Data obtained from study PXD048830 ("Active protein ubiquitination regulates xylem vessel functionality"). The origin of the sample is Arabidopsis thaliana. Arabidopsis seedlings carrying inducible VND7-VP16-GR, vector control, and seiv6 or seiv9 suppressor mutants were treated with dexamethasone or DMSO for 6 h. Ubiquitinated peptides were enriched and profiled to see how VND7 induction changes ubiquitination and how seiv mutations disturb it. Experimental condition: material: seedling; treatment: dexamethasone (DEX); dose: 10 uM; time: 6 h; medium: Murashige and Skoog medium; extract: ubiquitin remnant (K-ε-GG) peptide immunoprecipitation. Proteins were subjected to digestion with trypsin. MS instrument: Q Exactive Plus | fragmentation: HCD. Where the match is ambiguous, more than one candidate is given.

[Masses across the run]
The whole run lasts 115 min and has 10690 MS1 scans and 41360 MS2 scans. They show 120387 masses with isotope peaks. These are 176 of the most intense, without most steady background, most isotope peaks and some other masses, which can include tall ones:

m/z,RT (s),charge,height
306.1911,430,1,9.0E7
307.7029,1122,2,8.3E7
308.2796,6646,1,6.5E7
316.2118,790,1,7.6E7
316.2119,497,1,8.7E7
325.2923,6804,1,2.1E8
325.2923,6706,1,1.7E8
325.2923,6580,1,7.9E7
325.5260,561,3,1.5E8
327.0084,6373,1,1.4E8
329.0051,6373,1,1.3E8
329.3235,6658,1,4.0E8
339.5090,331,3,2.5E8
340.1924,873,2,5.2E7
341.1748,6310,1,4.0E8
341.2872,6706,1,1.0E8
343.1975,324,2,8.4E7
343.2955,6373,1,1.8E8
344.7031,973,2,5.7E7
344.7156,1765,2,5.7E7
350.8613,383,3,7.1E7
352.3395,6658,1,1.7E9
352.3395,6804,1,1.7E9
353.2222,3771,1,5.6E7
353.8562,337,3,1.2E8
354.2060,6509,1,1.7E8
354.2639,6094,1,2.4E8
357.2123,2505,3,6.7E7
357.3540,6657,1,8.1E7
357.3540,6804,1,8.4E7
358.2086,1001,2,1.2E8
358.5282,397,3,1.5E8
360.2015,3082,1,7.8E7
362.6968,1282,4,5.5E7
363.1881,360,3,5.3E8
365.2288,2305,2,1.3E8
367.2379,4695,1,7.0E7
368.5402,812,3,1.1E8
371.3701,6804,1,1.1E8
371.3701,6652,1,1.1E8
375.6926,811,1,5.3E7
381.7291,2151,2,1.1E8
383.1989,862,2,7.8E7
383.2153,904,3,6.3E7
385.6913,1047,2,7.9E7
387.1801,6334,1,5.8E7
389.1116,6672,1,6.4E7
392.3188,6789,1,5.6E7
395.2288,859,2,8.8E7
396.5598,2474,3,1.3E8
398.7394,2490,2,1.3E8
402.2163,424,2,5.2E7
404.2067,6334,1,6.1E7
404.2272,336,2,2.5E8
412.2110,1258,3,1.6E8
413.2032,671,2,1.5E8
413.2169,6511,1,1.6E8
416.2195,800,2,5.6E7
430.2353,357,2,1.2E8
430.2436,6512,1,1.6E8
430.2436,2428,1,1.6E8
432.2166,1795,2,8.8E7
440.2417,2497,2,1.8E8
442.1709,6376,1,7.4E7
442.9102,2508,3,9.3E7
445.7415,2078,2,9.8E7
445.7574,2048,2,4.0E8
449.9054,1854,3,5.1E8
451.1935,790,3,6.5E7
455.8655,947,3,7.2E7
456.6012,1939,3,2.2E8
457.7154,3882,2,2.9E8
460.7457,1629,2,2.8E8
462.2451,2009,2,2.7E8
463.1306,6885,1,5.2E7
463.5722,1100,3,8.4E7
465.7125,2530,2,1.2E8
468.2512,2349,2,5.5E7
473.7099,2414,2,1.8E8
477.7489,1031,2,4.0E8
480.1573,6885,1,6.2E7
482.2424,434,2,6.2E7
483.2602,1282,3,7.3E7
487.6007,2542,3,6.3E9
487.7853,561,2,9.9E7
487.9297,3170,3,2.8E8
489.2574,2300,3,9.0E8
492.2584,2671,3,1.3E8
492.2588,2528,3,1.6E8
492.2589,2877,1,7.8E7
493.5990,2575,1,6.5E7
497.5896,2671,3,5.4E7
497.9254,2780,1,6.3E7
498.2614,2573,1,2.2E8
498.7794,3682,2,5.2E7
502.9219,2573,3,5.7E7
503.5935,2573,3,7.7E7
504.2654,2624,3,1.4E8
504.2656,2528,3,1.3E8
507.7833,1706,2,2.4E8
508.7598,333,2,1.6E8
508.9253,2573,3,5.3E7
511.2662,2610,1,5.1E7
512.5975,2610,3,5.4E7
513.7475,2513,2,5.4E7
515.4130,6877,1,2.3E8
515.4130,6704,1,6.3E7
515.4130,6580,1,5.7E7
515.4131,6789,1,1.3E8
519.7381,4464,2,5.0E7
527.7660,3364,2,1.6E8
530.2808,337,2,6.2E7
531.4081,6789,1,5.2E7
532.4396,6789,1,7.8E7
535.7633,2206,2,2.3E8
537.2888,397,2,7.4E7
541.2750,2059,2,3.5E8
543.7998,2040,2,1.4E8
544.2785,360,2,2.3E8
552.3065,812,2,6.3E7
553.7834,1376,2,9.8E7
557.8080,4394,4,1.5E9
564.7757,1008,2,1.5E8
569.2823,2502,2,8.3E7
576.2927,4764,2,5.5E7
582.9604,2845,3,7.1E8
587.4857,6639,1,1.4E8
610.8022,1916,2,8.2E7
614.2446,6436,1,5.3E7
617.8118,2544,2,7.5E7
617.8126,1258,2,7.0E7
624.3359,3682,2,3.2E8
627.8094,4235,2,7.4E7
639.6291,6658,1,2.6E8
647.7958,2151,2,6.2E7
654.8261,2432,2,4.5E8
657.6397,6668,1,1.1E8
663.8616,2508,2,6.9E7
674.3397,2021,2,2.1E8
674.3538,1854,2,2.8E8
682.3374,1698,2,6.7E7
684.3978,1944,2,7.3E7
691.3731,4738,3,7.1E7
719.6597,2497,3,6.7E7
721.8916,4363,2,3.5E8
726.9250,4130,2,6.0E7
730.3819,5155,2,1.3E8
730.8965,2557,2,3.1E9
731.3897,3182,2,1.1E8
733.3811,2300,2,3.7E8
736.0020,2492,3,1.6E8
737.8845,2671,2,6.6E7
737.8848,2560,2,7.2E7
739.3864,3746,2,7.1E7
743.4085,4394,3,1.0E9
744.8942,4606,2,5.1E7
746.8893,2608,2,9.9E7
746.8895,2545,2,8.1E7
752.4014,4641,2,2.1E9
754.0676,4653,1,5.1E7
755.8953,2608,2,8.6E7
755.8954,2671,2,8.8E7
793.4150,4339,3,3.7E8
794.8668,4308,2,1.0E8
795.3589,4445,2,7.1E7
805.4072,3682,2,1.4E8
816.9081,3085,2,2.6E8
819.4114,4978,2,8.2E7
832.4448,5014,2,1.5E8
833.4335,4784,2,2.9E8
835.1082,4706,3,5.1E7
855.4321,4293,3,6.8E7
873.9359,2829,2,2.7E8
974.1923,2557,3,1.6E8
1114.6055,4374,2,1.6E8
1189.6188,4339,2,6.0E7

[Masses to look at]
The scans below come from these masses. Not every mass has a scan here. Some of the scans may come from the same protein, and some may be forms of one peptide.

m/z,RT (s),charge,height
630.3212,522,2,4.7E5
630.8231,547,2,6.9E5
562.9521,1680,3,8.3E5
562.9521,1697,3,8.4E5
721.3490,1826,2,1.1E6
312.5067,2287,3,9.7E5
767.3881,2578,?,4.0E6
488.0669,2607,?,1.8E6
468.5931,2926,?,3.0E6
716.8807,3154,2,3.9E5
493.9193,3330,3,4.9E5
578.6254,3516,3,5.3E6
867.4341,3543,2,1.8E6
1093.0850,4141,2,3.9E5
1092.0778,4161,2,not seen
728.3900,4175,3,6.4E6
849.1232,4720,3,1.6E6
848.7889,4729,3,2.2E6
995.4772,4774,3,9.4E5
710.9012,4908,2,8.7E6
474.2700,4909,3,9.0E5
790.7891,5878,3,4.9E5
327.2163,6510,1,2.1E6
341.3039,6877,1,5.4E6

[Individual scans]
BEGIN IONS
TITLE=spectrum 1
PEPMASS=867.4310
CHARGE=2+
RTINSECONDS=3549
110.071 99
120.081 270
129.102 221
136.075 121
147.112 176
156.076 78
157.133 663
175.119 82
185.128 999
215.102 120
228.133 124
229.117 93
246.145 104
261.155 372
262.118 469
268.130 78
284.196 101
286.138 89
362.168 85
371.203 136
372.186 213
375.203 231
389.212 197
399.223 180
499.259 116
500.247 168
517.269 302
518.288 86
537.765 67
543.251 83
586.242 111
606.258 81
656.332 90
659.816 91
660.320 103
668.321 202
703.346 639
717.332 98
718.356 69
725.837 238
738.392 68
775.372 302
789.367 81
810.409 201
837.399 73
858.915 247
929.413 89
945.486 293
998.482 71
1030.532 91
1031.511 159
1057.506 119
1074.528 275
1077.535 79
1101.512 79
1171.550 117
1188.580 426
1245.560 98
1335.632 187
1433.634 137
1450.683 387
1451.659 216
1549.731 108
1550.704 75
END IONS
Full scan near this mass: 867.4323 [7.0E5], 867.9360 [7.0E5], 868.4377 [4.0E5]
Ranked matches: {"ALVDFNEK(+114.04)WQQNK": "near certain, 99%"}
Source protein: ABC transporter G family member 19 (ABCG19, Q9M3D6)
Ion assignments: 120.081: imm(F), 129.102: y1-H2O, 147.112: y1, 157.133: a2, 185.128: b2, 215.102: internal VD, 261.155: y2, 262.118: internal FN, 284.196: b3, 362.168: internal VDF, 371.203: y3-H2O, 372.186: y3-NH3, 389.212: y3, 399.223: b4, 499.259: y4-H2O, 500.247: y4-NH3, 517.269: y4, 537.765: y7²⁺, 659.816: y9-NH3²⁺, 660.320: y9-NH3²⁺ isotope, 668.321: y9²⁺, 703.346: y5, 725.837: y10²⁺, 775.372: y11²⁺, 789.367: b7, 858.915: prec-NH3²⁺, 945.486: y6, 1031.511: b8, 1057.506: y7-NH3, 1074.528: y7, 1171.550: y8-NH3, 1188.580: y8, 1335.632: y9, 1433.634: y10-NH3, 1549.731: y11

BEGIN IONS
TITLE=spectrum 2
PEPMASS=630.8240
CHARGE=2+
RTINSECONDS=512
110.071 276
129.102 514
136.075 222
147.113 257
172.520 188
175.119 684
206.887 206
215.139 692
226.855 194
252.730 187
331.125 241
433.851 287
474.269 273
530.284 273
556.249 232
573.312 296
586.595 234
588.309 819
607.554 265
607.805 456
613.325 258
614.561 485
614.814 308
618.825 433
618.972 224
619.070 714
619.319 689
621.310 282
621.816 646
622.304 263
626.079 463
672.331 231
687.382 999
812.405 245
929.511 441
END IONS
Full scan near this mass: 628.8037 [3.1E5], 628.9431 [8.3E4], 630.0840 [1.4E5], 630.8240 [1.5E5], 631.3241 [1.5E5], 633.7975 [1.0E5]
Ranked matches: {"NSEK(+114.04)VNGEIR with an M+1 precursor": "near certain, 99%"}
Source protein: RING-type E3 ubiquitin transferase (At3g61180, A0A384LDN3)
Ion assignments: 175.119: y1, 331.125: b3, 474.269: y4, 588.309: y5, 621.310: prec-H2O²⁺, 621.816: prec-H2O²⁺ isotope, 672.331: b5, 687.382: y6, 929.511: y7

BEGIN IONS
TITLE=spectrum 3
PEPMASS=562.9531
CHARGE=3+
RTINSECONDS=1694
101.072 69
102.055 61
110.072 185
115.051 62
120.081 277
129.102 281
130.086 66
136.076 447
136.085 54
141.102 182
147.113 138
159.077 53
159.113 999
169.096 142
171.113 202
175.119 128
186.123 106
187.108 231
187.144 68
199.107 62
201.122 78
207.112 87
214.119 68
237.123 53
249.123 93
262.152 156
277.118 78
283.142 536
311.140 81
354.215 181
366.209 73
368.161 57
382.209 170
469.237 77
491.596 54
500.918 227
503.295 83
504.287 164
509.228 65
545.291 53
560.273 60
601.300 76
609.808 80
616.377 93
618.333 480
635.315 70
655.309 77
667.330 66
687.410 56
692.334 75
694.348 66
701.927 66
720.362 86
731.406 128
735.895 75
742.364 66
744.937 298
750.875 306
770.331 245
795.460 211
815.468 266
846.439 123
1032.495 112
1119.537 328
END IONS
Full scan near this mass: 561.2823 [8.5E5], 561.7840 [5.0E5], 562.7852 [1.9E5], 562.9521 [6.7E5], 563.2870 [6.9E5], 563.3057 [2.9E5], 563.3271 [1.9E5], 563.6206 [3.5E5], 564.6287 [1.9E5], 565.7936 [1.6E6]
Ranked matches: {"SVPANVSGEDINK(+114.04)SR": "near certain, 99%"}
Source protein: 4-alpha-glucanotransferase DPE2 (DPE2, Q8RXD9)
Ion assignments: 102.055: imm(E), 159.113: a2, 169.096: b2-H2O, 175.119: y1, 187.108: b2, 262.152: y2, 283.142: internal PAN, 366.209: y5²⁺, 382.209: internal VPAN, 469.237: b5, 500.918: y13³⁺, 504.287: y3, 560.273: y9²⁺, 601.300: y4-NH3, 609.808: y10²⁺, 618.333: y4, 694.348: b8-H2O, 731.406: y5, 742.364: y13-NH3²⁺, 750.875: y13²⁺, 846.439: y6, 1032.495: y8, 1119.537: y9

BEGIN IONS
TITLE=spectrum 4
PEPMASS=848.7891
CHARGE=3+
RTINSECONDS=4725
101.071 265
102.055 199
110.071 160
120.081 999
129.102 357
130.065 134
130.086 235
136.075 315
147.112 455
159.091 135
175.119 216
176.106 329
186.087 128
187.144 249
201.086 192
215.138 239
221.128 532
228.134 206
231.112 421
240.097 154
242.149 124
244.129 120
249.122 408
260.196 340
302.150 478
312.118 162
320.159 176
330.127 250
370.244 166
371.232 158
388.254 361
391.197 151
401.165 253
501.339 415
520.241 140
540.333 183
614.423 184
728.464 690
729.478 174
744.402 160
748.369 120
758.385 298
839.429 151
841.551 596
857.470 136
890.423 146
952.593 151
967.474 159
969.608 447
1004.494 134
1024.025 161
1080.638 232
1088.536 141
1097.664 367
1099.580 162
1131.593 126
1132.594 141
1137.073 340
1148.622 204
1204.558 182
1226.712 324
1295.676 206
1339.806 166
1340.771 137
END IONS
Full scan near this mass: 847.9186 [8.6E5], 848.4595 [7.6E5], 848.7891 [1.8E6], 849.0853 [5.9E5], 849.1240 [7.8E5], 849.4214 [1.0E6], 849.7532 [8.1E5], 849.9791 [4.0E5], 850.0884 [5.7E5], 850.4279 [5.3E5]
Ranked matches: {"FTAAEQK(+114.04)NAELEQQLNLLQLK with an M+1 precursor": "near certain, 99%"}
Source protein: WIT1/2 N-terminal helical bundle domain-containing protein (AXX17_At2g28560, A0A178VW20)
Ion assignments: 101.071: imm(Q), 102.055: imm(E), 120.081: imm(F), 129.102: y1-H2O, 130.086: y1-NH3, 147.112: y1, 186.087: internal NA, 201.086: internal AE, 221.128: a2, 228.134: internal LN, 231.112: b2-H2O, 242.149: internal QL, 244.129: internal TAA, 249.122: b2, 260.196: y2, 302.150: b3-H2O, 320.159: b3, 370.244: y3-H2O, 371.232: y3-NH3, 388.254: y3, 391.197: b4, 501.339: y4, 520.241: b5, 614.423: y5, 728.464: y6, 841.551: y7, 952.593: y8-NH3, 969.608: y8, 1080.638: y9-NH3, 1097.664: y9, 1204.558: b10, 1226.712: y10, 1339.806: y11

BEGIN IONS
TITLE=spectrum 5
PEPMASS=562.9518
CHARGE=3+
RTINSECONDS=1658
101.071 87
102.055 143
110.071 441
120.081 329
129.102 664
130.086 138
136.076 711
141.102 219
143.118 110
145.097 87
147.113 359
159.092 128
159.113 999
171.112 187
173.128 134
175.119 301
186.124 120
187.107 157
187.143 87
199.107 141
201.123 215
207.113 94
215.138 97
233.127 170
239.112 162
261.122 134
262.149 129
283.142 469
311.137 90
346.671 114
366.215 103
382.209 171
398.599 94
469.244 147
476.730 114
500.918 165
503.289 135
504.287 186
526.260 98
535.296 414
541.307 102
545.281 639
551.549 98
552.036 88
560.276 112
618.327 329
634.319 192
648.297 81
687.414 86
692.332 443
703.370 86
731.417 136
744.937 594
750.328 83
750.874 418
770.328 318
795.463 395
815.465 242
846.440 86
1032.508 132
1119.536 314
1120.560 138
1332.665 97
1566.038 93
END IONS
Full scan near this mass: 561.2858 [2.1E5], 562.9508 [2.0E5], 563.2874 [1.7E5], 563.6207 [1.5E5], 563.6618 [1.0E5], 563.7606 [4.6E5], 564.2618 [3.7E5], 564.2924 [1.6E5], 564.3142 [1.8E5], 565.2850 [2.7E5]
Same precursor as scan 3. Shared peaks include scan 3's y5, y5²⁺, y6, y8, y9, y9²⁺, y13²⁺ and y13³⁺.
Ranked matches: {"SVPANVSGEDINK(+114.04)SR": "near certain, 99%"}
Source protein: 4-alpha-glucanotransferase DPE2 (DPE2, Q8RXD9)
Ion assignments: 102.055: imm(E), 159.113: a2, 175.119: y1, 187.107: b2, 262.149: y2, 283.142: internal PAN, 366.215: y5²⁺, 382.209: internal VPAN, 469.244: b5, 500.918: y13³⁺, 504.287: y3, 526.260: internal PANVSG, 560.276: y9²⁺, 618.327: y4, 731.417: y5, 750.874: y13²⁺, 846.440: y6, 1032.508: y8, 1119.536: y9, 1332.665: y11

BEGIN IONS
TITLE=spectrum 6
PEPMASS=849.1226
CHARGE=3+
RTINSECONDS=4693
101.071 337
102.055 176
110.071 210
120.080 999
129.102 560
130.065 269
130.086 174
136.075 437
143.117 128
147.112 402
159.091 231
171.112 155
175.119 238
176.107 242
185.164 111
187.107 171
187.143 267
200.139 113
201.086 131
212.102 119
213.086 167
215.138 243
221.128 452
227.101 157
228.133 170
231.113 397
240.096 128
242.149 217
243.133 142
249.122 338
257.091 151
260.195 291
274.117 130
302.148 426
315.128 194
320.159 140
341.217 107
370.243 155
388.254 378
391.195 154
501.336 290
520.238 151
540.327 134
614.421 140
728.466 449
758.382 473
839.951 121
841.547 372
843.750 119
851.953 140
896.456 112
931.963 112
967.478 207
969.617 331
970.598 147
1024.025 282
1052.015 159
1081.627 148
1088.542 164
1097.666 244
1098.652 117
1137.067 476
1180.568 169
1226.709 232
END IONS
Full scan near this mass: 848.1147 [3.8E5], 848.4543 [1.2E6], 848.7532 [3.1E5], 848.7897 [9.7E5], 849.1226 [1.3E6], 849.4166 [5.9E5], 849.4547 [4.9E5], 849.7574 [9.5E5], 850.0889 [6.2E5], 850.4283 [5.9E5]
Ranked matches: {"FTAAEQK(+114.04)NAELEQQLNLLQLK with an M+2 precursor": "very likely, 95%"}
Source protein: WIT1/2 N-terminal helical bundle domain-containing protein (AXX17_At2g28560, A0A178VW20)
Ion assignments: 101.071: imm(Q), 102.055: imm(E), 120.080: imm(F), 129.102: y1-H2O, 130.086: y1-NH3, 147.112: y1, 200.139: internal LN-CO, 201.086: internal AE, 215.138: internal EL-CO, 221.128: a2, 228.133: internal LN, 231.113: b2-H2O, 242.149: internal QL, 243.133: internal EL, 249.122: b2, 260.195: y2, 302.148: b3-H2O, 315.128: internal NAE, 320.159: b3, 341.217: internal LNL, 370.243: y3-H2O, 388.254: y3, 391.195: b4, 501.336: y4, 520.238: b5, 614.421: y5, 728.466: y6, 841.547: y7, 1097.666: y9, 1226.709: y10

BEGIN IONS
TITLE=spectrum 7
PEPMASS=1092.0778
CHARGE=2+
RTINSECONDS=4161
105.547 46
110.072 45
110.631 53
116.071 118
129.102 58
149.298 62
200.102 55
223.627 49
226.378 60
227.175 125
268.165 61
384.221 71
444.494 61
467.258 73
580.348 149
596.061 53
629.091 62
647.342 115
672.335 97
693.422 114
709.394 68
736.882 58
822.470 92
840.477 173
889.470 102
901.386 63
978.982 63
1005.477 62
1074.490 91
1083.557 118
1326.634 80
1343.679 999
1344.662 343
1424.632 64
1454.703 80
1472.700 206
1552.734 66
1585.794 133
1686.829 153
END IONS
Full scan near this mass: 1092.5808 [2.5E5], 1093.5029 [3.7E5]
Ranked matches: {"ILAQATLEPELDLEGSNK(+114.04)K": "very likely, 90%"}
Source protein: Probable protein phosphatase 2C 73 (PPC6-7, Q0WRB2)
Ion assignments: 129.102: y1-H2O, 200.102: internal AQ, 227.175: b2, 384.221: internal LAQA, 580.348: b6-H2O, 647.342: y5, 672.335: y11²⁺, 693.422: b7-H2O, 822.470: b8-H2O, 840.477: b8, 889.470: y7, 978.982: y17²⁺, 1083.557: prec-NH3²⁺, 1326.634: y11-NH3, 1343.679: y11, 1454.703: y12-H2O, 1472.700: y12, 1585.794: y13, 1686.829: y14

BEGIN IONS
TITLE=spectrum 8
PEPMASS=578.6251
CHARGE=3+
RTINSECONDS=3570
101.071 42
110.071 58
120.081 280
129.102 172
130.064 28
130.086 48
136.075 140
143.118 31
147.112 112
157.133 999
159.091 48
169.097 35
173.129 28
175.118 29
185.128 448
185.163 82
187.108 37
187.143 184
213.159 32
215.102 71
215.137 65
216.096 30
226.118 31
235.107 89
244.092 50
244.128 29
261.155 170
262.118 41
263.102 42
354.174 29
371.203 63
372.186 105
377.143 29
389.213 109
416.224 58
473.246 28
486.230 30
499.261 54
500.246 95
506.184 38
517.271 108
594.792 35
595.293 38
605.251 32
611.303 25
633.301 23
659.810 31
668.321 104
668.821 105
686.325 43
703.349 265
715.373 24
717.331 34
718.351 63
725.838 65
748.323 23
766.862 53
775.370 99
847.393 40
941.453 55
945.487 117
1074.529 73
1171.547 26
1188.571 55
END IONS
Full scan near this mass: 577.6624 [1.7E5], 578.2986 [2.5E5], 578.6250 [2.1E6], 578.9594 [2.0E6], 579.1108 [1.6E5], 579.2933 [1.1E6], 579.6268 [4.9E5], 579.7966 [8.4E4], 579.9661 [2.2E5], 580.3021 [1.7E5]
Same neutral mass as scan 1, in a different charge state and at about the same time. The peaks in common include that scan's y4, y5, y6, y7, y8, y9²⁺, y10²⁺ and y11²⁺.
Ranked matches: {"ALVDFNEK(+114.04)WQQNK": "near certain, 99%"}
Source protein: ABC transporter G family member 19 (ABCG19, Q9M3D6)
Ion assignments: 101.071: imm(Q), 120.081: imm(F), 129.102: y1-H2O, 130.086: y1-NH3, 147.112: y1, 157.133: a2, 159.091: imm(W), 185.128: b2, 185.163: internal LV-CO, 187.108: internal VD-CO, 213.159: internal LV, 215.102: internal VD, 216.096: internal NE-CO, 235.107: internal DF-CO, 244.092: internal NE, 244.128: y2-NH3, 261.155: y2, 262.118: internal FN, 263.102: internal DF, 371.203: y3-H2O, 372.186: y3-NH3, 377.143: internal DFN, 389.213: y3, 473.246: y6²⁺, 486.230: internal NEK(+114.04), 499.261: y4-H2O, 500.246: y4-NH3, 506.184: internal DFNE, 517.271: y4, 594.792: y8²⁺, 595.293: y8²⁺ isotope, 633.301: internal FNEK(+114.04), 659.810: y9-NH3²⁺, 668.321: y9²⁺, 668.821: y9²⁺ isotope, 686.325: y5-NH3, 703.349: y5, 725.838: y10²⁺, 766.862: y11-NH3²⁺, 775.370: y11²⁺, 945.487: y6, 1074.529: y7, 1171.547: y8-NH3, 1188.571: y8

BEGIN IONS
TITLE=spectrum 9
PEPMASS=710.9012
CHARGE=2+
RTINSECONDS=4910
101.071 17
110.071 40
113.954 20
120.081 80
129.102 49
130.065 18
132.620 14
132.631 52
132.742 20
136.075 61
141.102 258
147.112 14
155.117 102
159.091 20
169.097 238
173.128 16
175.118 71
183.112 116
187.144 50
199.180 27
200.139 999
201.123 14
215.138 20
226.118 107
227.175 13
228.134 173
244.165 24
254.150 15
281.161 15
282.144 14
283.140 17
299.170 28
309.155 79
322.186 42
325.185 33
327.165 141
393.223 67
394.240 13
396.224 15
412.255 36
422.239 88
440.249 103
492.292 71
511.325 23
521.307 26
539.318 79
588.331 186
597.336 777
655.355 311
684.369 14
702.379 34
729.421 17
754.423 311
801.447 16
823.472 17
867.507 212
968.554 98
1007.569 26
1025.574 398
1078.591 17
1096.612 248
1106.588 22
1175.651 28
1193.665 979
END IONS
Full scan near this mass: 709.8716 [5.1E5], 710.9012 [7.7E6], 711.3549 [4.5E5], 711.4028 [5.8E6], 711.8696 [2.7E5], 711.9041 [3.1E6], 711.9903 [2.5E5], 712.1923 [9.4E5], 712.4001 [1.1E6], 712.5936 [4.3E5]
Ranked matches: {"NIPAGTLVYVAFR": "near certain, 99%"}
Source protein: MD-2-related lipid-recognition protein 3 (ML3, Q9FF98)
Ion assignments: 120.081: imm(F), 136.075: imm(Y), 141.102: internal PA-CO, 169.097: internal PA, 175.118: y1, 187.144: internal TL-CO, 200.139: a2, 215.138: internal TL, 226.118: internal PAG, 228.134: b2, 322.186: y2, 325.185: b3, 327.165: internal PAGT, 393.223: y3, 396.224: b4, 440.249: internal PAGTL, 492.292: y4, 539.318: internal PAGTLV, 588.331: y11-H2O²⁺, 597.336: y11²⁺, 655.355: y5, 702.379: prec-NH3²⁺, 754.423: y6, 867.507: y7, 968.554: y8, 1007.569: y9-H2O, 1025.574: y9, 1096.612: y10, 1175.651: y11-H2O, 1193.665: y11

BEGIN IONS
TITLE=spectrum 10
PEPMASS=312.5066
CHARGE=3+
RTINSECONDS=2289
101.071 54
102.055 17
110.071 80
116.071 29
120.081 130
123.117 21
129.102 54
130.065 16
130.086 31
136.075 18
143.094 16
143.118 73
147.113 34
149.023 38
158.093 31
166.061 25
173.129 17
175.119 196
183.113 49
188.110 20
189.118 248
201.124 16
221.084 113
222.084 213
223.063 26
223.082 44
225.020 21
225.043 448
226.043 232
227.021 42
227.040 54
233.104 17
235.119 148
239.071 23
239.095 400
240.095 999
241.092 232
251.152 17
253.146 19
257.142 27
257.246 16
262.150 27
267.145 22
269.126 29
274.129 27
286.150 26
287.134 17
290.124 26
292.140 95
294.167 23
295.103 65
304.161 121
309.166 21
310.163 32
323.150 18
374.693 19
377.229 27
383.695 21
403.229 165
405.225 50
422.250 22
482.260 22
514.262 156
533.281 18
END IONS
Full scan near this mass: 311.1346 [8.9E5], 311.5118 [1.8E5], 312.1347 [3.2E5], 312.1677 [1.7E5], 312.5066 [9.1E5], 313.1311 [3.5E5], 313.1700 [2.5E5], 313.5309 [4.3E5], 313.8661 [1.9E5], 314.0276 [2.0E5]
Ranked matches: unassigned

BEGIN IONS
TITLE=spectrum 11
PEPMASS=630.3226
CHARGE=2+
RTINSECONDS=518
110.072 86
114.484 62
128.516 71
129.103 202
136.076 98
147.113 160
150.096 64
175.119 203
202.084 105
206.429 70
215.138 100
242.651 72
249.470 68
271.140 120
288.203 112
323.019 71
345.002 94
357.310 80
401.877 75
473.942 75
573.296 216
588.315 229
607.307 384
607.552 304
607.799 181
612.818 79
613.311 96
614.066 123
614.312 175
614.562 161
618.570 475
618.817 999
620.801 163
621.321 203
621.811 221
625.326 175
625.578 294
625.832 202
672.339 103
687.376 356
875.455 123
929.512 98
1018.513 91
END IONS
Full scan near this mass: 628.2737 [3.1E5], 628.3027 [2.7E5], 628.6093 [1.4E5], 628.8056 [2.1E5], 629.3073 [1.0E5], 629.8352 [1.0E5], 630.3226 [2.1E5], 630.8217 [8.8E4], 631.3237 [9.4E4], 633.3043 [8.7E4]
Ranked matches: {"NSEK(+114.04)VNGEIR": "very likely, 90%"}
Source protein: RING-type E3 ubiquitin transferase (At3g61180, A0A384LDN3)
Ion assignments: 175.119: y1, 202.084: b2, 271.140: internal VNG, 288.203: y2, 573.296: y9²⁺, 588.315: y5, 621.321: prec-H2O²⁺, 621.811: prec-NH3²⁺, 672.339: b5, 687.376: y6, 929.512: y7

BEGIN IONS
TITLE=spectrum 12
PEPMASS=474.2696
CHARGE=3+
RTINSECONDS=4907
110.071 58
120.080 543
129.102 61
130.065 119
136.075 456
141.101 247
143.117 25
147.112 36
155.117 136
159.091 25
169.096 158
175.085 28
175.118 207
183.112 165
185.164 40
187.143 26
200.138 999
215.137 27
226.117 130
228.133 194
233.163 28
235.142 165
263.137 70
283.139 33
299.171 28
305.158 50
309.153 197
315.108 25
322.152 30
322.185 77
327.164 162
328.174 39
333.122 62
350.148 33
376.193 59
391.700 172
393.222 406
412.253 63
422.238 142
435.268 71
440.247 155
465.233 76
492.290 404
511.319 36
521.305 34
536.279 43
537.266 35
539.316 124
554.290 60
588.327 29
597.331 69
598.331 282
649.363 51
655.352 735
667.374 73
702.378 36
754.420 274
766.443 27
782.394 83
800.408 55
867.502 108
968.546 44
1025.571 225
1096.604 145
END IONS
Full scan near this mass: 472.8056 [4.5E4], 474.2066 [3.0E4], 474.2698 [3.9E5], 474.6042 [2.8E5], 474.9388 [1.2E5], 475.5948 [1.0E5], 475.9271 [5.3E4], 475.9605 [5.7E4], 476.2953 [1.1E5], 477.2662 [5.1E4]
Same neutral mass as scan 9, in a different charge state and at about the same time. Shared peaks include scan 9's y4, y5, y6, y7, y8, y9, y10 and y11²⁺.
Ranked matches: {"NIPAGTLVYVAFR": "near certain, 99%"}
Source protein: MD-2-related lipid-recognition protein 3 (ML3, Q9FF98)
Ion assignments: 120.080: imm(F), 136.075: imm(Y), 141.101: internal PA-CO, 169.096: internal PA, 175.118: y1, 187.143: internal TL-CO, 200.138: a2, 215.137: internal TL, 226.117: internal PAG, 228.133: b2, 235.142: internal VY-CO, 263.137: internal VY, 305.158: y2-NH3, 322.185: y2, 327.164: internal PAGT, 376.193: y3-NH3, 393.222: y3, 440.247: internal PAGTL, 492.290: y4, 536.279: b6-H2O, 537.266: b6-NH3, 539.316: internal PAGTLV, 554.290: b6, 588.327: y11-H2O²⁺, 597.331: y11²⁺, 649.363: b7-H2O, 655.352: y5, 667.374: b7, 754.420: y6, 766.443: b8, 867.502: y7, 968.546: y8, 1025.571: y9, 1096.604: y10

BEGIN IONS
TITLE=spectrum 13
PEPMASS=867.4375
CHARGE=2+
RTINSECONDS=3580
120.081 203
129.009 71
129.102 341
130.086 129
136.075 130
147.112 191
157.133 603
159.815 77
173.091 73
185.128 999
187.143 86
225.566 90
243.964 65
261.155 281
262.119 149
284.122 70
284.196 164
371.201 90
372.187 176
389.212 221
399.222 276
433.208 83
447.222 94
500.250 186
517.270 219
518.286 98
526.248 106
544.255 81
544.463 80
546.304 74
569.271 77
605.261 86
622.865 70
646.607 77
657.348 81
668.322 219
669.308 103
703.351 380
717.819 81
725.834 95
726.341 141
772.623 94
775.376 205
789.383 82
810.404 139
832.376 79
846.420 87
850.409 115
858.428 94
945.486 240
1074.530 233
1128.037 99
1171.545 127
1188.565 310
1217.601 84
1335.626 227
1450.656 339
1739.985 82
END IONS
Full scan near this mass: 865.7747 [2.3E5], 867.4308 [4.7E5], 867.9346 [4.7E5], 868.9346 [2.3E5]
Same neutral mass as scan 8, at another charge and at about the same time. Shared peaks include scan 8's y4, y5, y6, y7, y8, y9²⁺, y10²⁺ and y11²⁺.
Ranked matches: {"ALVDFNEK(+114.04)WQQNK": "near certain, 99%"}
Source protein: ABC transporter G family member 19 (ABCG19, Q9M3D6)
Ion assignments: 120.081: imm(F), 129.102: y1-H2O, 130.086: y1-NH3, 147.112: y1, 157.133: a2, 185.128: b2, 261.155: y2, 262.119: internal FN, 284.196: b3, 371.201: y3-H2O, 372.187: y3-NH3, 389.212: y3, 399.222: b4, 500.250: y4-NH3, 517.270: y4, 668.322: y9²⁺, 703.351: y5, 725.834: y10²⁺, 726.341: y10²⁺ isotope, 775.376: y11²⁺, 789.383: b7, 858.428: prec-H2O²⁺, 945.486: y6, 1074.530: y7, 1171.545: y8-NH3, 1188.565: y8, 1217.601: b9, 1335.626: y9, 1450.656: y10

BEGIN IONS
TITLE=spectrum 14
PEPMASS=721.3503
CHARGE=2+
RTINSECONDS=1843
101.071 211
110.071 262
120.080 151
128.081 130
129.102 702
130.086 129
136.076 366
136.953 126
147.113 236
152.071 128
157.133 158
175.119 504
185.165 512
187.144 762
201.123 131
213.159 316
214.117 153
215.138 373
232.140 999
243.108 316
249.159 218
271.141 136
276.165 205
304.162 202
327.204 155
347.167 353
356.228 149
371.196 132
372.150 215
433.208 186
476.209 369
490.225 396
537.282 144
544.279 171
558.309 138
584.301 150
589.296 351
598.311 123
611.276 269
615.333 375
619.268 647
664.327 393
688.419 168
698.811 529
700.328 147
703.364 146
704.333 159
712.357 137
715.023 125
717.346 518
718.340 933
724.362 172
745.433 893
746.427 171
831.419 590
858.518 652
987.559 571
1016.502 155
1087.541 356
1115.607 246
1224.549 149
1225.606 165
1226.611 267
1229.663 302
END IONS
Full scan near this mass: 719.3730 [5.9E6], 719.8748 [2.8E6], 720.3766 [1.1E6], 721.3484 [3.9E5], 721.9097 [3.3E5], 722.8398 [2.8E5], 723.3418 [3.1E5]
Ranked matches: {"(-17.03)-QQEK(+114.04)IVEGEER": "near certain, 99%"}
Source protein: WIT1/2 N-terminal helical bundle domain-containing protein (AXX17_At2g28560, A0A178VW20)
Ion assignments: 101.071: imm(Q), 175.119: y1, 304.162: y2, 433.208: y3, 490.225: y4, 537.282: y8²⁺, 611.276: b4, 619.268: y5, 700.328: y6-H2O, 718.340: y6, 724.362: b5, 831.419: y7

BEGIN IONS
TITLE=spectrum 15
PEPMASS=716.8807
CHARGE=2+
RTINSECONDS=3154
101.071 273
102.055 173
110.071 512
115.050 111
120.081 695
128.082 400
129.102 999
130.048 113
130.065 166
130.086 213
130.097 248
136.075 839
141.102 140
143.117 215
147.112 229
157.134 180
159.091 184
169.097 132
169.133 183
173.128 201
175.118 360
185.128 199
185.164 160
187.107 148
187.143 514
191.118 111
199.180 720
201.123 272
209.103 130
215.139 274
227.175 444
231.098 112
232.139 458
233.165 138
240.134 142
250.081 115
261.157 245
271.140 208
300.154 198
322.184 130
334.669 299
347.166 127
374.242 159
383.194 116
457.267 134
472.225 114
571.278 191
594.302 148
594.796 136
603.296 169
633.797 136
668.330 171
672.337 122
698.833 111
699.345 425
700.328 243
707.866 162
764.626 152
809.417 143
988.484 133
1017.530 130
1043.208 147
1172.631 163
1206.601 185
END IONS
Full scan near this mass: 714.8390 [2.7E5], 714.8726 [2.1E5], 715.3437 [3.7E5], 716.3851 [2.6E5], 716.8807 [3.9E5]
Ranked matches: no peptide assigned

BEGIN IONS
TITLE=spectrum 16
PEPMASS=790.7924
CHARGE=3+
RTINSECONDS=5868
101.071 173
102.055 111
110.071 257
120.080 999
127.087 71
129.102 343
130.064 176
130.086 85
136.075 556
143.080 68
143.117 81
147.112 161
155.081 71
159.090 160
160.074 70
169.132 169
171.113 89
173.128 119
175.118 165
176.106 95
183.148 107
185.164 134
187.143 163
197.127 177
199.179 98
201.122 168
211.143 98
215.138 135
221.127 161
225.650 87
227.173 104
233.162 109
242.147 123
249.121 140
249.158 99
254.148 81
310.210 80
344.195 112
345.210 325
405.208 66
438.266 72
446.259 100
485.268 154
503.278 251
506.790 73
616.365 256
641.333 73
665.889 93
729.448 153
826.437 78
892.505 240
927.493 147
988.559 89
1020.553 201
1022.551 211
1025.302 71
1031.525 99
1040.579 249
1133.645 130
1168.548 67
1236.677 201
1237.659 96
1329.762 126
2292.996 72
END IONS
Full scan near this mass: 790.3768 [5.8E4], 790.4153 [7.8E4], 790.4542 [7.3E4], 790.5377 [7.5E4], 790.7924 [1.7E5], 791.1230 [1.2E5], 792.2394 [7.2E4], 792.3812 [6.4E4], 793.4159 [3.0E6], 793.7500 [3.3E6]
Ranked matches: {"FTLVDLHTIPVIQYLLGTPTK with an M+1 precursor": "near certain, 99%"}
Source protein: Glutathione S-transferase F6 (GSTF6, P42760) (or a close relative)
Ion assignments: 101.071: imm(Q), 110.071: imm(H), 120.080: imm(F), 129.102: y1-H2O, 130.086: y1-NH3, 136.075: imm(Y), 143.117: internal LG-CO, 147.112: y1, 169.132: internal PV-CO, 171.113: internal LG, 183.148: internal IP-CO, 187.143: internal TL-CO, 197.127: internal PV, 199.179: internal LL-CO, 211.143: internal IP, 215.138: internal TL, 221.127: a2, 227.173: internal LL, 242.147: internal IQ, 249.121: b2, 310.210: internal IPV, 344.195: b3-H2O, 345.210: y3, 405.208: internal IQY, 438.266: internal PVIQ, 446.259: y4, 485.268: y5-H2O, 503.278: y5, 616.365: y6, 729.448: y7, 826.437: b7, 892.505: y8, 927.493: b8, 1020.553: y9, 1022.551: b9-H2O, 1040.579: b9, 1133.645: y10, 1236.677: b11, 1329.762: y12

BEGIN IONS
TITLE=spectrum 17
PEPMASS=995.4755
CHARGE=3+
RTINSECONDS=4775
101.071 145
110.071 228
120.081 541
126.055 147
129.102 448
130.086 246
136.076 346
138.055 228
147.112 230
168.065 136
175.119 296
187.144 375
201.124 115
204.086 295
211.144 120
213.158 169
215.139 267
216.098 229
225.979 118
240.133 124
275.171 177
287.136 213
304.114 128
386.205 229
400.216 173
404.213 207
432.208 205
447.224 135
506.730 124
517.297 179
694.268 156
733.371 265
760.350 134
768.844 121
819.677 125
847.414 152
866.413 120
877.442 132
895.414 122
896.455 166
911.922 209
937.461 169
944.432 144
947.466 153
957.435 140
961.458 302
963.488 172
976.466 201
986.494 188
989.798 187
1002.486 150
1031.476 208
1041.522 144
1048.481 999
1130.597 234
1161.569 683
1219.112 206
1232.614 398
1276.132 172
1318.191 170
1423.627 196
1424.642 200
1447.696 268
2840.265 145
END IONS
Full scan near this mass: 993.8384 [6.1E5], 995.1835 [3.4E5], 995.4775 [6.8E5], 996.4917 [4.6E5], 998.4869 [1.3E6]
Ranked matches: {"TSDENFSK(+114.04)TDALLSQALSNNSELEQK with an M+1 precursor": "near certain, 99%"}
Source protein: WIT1/2 N-terminal helical bundle domain-containing protein (AXX17_At2g28560, A0A178VW20)
Ion assignments: 101.071: imm(Q), 120.081: imm(F), 129.102: y1-H2O, 130.086: y1-NH3, 147.112: y1, 201.124: internal LS, 216.098: internal SQ, 275.171: y2, 287.136: internal SQA, 304.114: b3, 386.205: y3-H2O, 400.216: internal LSQA, 404.213: y3, 517.297: y4, 694.268: b6, 733.371: y6, 760.350: b13-NH3²⁺, 847.414: y7, 911.922: b16²⁺, 944.432: y8-NH3, 961.458: y8, 1048.481: y9, 1161.569: y10, 1219.112: y21²⁺, 1232.614: y11, 1276.132: y22²⁺, 1423.627: b12, 1424.642: b12 isotope, 1447.696: y13

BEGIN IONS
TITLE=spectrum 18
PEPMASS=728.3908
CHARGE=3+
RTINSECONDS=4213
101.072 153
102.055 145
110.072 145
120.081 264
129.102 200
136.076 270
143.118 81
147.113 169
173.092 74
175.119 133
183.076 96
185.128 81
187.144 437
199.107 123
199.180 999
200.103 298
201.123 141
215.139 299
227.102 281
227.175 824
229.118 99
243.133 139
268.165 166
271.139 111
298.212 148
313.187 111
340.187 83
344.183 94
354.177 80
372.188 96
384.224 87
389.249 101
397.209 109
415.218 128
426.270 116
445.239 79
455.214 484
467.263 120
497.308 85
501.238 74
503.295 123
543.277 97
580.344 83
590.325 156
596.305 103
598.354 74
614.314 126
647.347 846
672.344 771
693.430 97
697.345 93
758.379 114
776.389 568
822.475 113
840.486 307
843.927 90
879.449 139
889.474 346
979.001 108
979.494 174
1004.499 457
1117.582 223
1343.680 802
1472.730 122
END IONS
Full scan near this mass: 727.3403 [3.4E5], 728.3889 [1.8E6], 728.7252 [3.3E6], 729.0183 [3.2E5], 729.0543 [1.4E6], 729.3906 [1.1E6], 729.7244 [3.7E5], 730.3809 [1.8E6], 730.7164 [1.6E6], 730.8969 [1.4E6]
The same neutral mass as scan 7, in a different charge state. Recurring here: that scan's b2, b8, y5, y7, y11, y11²⁺, y12 and y17²⁺.
Ranked matches: {"ILAQATLEPELDLEGSNK(+114.04)K": "near certain, 99%"}
Source protein: Probable protein phosphatase 2C 73 (PPC6-7, Q0WRB2)
Ion assignments: 101.072: imm(Q), 102.055: imm(E), 129.102: y1-H2O, 147.113: y1, 173.092: internal AT, 185.128: internal LA, 187.144: internal TL-CO, 199.107: internal EP-CO, 199.180: a2, 200.103: internal AQ, 201.123: internal LD-CO, 215.139: internal TL, 227.102: internal EP, 227.175: b2, 229.118: internal LD, 243.133: internal LE, 271.139: internal AQA, 298.212: b3, 313.187: internal LAQ, 340.187: internal LEP, 344.183: internal TLE, 372.188: internal AQAT, 384.224: internal LAQA, 389.249: y2, 415.218: internal ATLE, 426.270: b4, 445.239: y7²⁺, 455.214: internal PELD, 497.308: b5, 501.238: internal GSNK(+114.04), 503.295: y3, 580.344: b6-H2O, 590.325: y4, 598.354: b6, 647.347: y5, 672.344: y11²⁺, 693.430: b7-H2O, 697.345: internal PELDLE, 758.379: y6-H2O, 776.389: y6, 822.475: b8-H2O, 840.486: b8, 843.927: y14²⁺, 879.449: y15²⁺, 889.474: y7, 979.001: y17²⁺, 1004.499: y8, 1117.582: y9, 1343.680: y11, 1472.730: y12

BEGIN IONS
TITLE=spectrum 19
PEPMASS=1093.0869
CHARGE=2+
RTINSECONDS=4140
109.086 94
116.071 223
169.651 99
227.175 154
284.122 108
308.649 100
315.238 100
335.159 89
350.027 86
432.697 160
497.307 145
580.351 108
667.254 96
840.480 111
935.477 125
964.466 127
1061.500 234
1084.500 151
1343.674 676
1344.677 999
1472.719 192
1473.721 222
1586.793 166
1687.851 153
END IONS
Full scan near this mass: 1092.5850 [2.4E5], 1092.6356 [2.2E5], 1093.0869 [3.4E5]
Ranked matches: {"ILAQATLEPELDLEGSNK(+114.04)K with an M+2 precursor": "toss-up, 55%"}
Source protein: Probable protein phosphatase 2C 73 (PPC6-7, Q0WRB2), if the peptide is right
Ion assignments: 227.175: b2, 497.307: b5, 840.480: b8, 1343.674: y11, 1344.677: y11 isotope, 1472.719: y12, 1473.721: y12 isotope

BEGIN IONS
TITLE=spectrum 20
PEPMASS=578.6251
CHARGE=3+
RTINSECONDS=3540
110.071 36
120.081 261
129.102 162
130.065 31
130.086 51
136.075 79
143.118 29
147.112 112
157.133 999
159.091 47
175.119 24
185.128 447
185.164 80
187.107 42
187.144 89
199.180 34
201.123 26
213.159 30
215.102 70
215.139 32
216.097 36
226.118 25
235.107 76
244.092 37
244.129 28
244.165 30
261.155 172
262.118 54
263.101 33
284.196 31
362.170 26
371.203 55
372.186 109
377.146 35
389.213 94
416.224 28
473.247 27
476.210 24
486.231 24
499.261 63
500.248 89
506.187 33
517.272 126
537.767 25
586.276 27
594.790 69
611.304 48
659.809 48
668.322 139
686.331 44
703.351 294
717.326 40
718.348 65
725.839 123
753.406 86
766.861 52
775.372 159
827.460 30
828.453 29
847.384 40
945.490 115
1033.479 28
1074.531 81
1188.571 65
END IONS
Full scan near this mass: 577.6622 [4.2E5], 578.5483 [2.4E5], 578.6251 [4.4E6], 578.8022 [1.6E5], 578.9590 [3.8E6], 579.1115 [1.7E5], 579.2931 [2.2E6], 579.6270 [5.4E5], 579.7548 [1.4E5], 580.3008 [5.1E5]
Same precursor as scan 8. Recurring here: scan 8's y6, y6²⁺, y7, y8, y8²⁺, y9²⁺, y10²⁺ and y11²⁺.
Ranked matches: {"ALVDFNEK(+114.04)WQQNK": "near certain, 99%"}
Source protein: ABC transporter G family member 19 (ABCG19, Q9M3D6)
Ion assignments: 120.081: imm(F), 129.102: y1-H2O, 130.086: y1-NH3, 147.112: y1, 157.133: a2, 159.091: imm(W), 185.128: b2, 185.164: internal LV-CO, 187.107: internal VD-CO, 213.159: internal LV, 215.102: internal VD, 216.097: internal NE-CO, 235.107: internal DF-CO, 244.092: internal NE, 244.129: y2-NH3, 261.155: y2, 262.118: internal FN, 263.101: internal DF, 284.196: b3, 362.170: internal VDF, 371.203: y3-H2O, 372.186: y3-NH3, 377.146: internal DFN, 389.213: y3, 473.247: y6²⁺, 476.210: internal VDFN, 486.231: internal NEK(+114.04), 499.261: y4-H2O, 500.248: y4-NH3, 506.187: internal DFNE, 517.272: y4, 537.767: y7²⁺, 586.276: y8-NH3²⁺, 594.790: y8²⁺, 659.809: y9-NH3²⁺, 668.322: y9²⁺, 686.331: y5-NH3, 703.351: y5, 717.326: y10-NH3²⁺, 725.839: y10²⁺, 766.861: y11-NH3²⁺, 775.372: y11²⁺, 945.490: y6, 1074.531: y7, 1188.571: y8

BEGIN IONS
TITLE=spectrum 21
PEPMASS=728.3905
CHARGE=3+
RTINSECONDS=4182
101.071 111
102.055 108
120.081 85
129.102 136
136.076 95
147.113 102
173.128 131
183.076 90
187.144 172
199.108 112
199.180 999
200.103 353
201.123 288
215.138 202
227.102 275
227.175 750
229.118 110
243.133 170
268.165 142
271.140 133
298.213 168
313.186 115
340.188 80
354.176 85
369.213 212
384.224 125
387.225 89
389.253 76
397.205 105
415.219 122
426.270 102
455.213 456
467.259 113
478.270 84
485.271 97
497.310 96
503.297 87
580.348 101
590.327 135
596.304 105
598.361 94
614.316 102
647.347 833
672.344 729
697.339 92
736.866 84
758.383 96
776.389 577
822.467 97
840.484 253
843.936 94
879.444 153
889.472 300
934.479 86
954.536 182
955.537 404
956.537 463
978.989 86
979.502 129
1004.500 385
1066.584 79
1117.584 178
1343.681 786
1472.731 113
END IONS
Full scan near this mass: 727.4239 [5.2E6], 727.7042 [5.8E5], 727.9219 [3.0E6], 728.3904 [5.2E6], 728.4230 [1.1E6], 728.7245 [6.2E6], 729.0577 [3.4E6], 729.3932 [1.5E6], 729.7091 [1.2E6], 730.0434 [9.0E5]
Same precursor as scan 18. The peaks in common include that scan's y8, y9, y11, y11²⁺, y12, y14²⁺, y15²⁺ and y17²⁺.
Ranked matches: {"ILAQATLEPELDLEGSNK(+114.04)K": "near certain, 99%"}
Source protein: Probable protein phosphatase 2C 73 (PPC6-7, Q0WRB2)
Ion assignments: 101.071: imm(Q), 102.055: imm(E), 129.102: y1-H2O, 147.113: y1, 187.144: internal TL-CO, 199.108: internal EP-CO, 199.180: a2, 200.103: internal AQ, 201.123: internal LD-CO, 215.138: internal TL, 227.102: internal EP, 227.175: b2, 229.118: internal LD, 243.133: internal LE, 271.140: internal AQA, 298.213: b3, 313.186: internal LAQ, 340.188: internal LEP, 384.224: internal LAQA, 389.253: y2, 415.219: internal ATLE, 426.270: b4, 455.213: internal PELD, 497.310: b5, 503.297: y3, 580.348: b6-H2O, 590.327: y4, 598.361: b6, 647.347: y5, 672.344: y11²⁺, 697.339: internal PELDLE, 736.866: y12²⁺, 758.383: y6-H2O, 776.389: y6, 822.467: b8-H2O, 840.484: b8, 843.936: y14²⁺, 879.444: y15²⁺, 889.472: y7, 934.479: y16-H2O²⁺, 978.989: y17²⁺, 1004.500: y8, 1066.584: b10, 1117.584: y9, 1343.681: y11, 1472.731: y12

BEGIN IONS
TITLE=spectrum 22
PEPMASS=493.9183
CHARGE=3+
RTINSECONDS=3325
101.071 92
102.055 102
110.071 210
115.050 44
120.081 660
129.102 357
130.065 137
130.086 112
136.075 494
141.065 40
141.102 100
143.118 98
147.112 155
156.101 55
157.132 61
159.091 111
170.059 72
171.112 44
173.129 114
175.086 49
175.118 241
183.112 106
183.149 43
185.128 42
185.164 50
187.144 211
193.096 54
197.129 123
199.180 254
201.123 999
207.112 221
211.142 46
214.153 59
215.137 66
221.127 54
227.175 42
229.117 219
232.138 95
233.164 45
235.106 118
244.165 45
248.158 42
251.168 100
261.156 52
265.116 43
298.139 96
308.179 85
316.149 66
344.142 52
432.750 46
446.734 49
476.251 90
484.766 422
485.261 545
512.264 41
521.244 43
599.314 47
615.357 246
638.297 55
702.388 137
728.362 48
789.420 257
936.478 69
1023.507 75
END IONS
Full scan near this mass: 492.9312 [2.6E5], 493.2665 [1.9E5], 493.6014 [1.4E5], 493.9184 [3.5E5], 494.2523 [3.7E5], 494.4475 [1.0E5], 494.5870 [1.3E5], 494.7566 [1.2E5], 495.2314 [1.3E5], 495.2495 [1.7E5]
Ranked matches: {"DIDLSFSSPTK(+114.04)R": "near certain, 99%"}
Source protein: WIT1/2 N-terminal helical bundle domain-containing protein (AXX17_At2g28560, A0A178VW20)
Ion assignments: 120.081: imm(F), 175.118: y1, 201.123: a2, 229.117: b2, 308.179: y4²⁺, 316.149: a3, 344.142: b3, 512.264: y8²⁺, 615.357: y4, 702.388: y5, 789.420: y6, 936.478: y7, 1023.507: y8

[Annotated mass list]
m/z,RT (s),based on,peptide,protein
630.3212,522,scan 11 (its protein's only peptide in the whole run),NSEK(+114.04)VNGEIR,RING-type E3 ubiquitin transferase (A0A384LDN3) (rests on one peptide)
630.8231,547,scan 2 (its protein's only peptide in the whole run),NSEK(+114.04)VNGEIR with an M+1 precursor,RING-type E3 ubiquitin transferase (A0A384LDN3) (rests on one peptide)
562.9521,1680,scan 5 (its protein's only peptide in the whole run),SVPANVSGEDINK(+114.04)SR,DPE2 (rests on one peptide)
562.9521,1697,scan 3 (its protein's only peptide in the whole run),SVPANVSGEDINK(+114.04)SR,DPE2 (rests on one peptide)
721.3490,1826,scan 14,(-17.03)-QQEK(+114.04)IVEGEER,WIT1/2 N-terminal helical bundle domain-containing protein (A0A178VW20)
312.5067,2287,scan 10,unassigned,-
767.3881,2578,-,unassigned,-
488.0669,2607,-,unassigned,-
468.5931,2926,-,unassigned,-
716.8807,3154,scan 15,unassigned,-
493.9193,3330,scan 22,DIDLSFSSPTK(+114.04)R,WIT1/2 N-terminal helical bundle domain-containing protein (A0A178VW20)
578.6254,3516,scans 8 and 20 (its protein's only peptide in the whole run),ALVDFNEK(+114.04)WQQNK,ABCG19 (rests on one peptide)
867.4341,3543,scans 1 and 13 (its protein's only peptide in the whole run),ALVDFNEK(+114.04)WQQNK,ABCG19 (rests on one peptide)
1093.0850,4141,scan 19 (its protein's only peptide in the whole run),ILAQATLEPELDLEGSNK(+114.04)K with an M+2 precursor (uncertain),"PPC6-7, if the peptide is right (rests on one peptide)"
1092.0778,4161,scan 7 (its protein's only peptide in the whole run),ILAQATLEPELDLEGSNK(+114.04)K,PPC6-7 (rests on one peptide)
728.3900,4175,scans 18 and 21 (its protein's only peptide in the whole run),ILAQATLEPELDLEGSNK(+114.04)K,PPC6-7 (rests on one peptide)
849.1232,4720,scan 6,FTAAEQK(+114.04)NAELEQQLNLLQLK with an M+2 precursor,WIT1/2 N-terminal helical bundle domain-containing protein (A0A178VW20)
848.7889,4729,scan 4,FTAAEQK(+114.04)NAELEQQLNLLQLK with an M+1 precursor,WIT1/2 N-terminal helical bundle domain-containing protein (A0A178VW20)
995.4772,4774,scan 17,TSDENFSK(+114.04)TDALLSQALSNNSELEQK with an M+1 precursor,WIT1/2 N-terminal helical bundle domain-containing protein (A0A178VW20)
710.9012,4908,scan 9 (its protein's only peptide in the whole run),NIPAGTLVYVAFR,ML3 (rests on one peptide)
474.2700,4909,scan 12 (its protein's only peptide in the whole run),NIPAGTLVYVAFR,ML3 (rests on one peptide)
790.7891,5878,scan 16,FTLVDLHTIPVIQYLLGTPTK with an M+1 precursor,GSTF6 (or a close relative)
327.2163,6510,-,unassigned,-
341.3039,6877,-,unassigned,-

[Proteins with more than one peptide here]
- Scans 4, 6, 14, 17 and 22: 4 peptides of WIT1/2 N-terminal helical bundle domain-containing protein (AXX17_At2g28560, A0A178VW20). These scans cover residues 147-157, 428-453, 503-523 and 1267-1278 of its 1333 residues.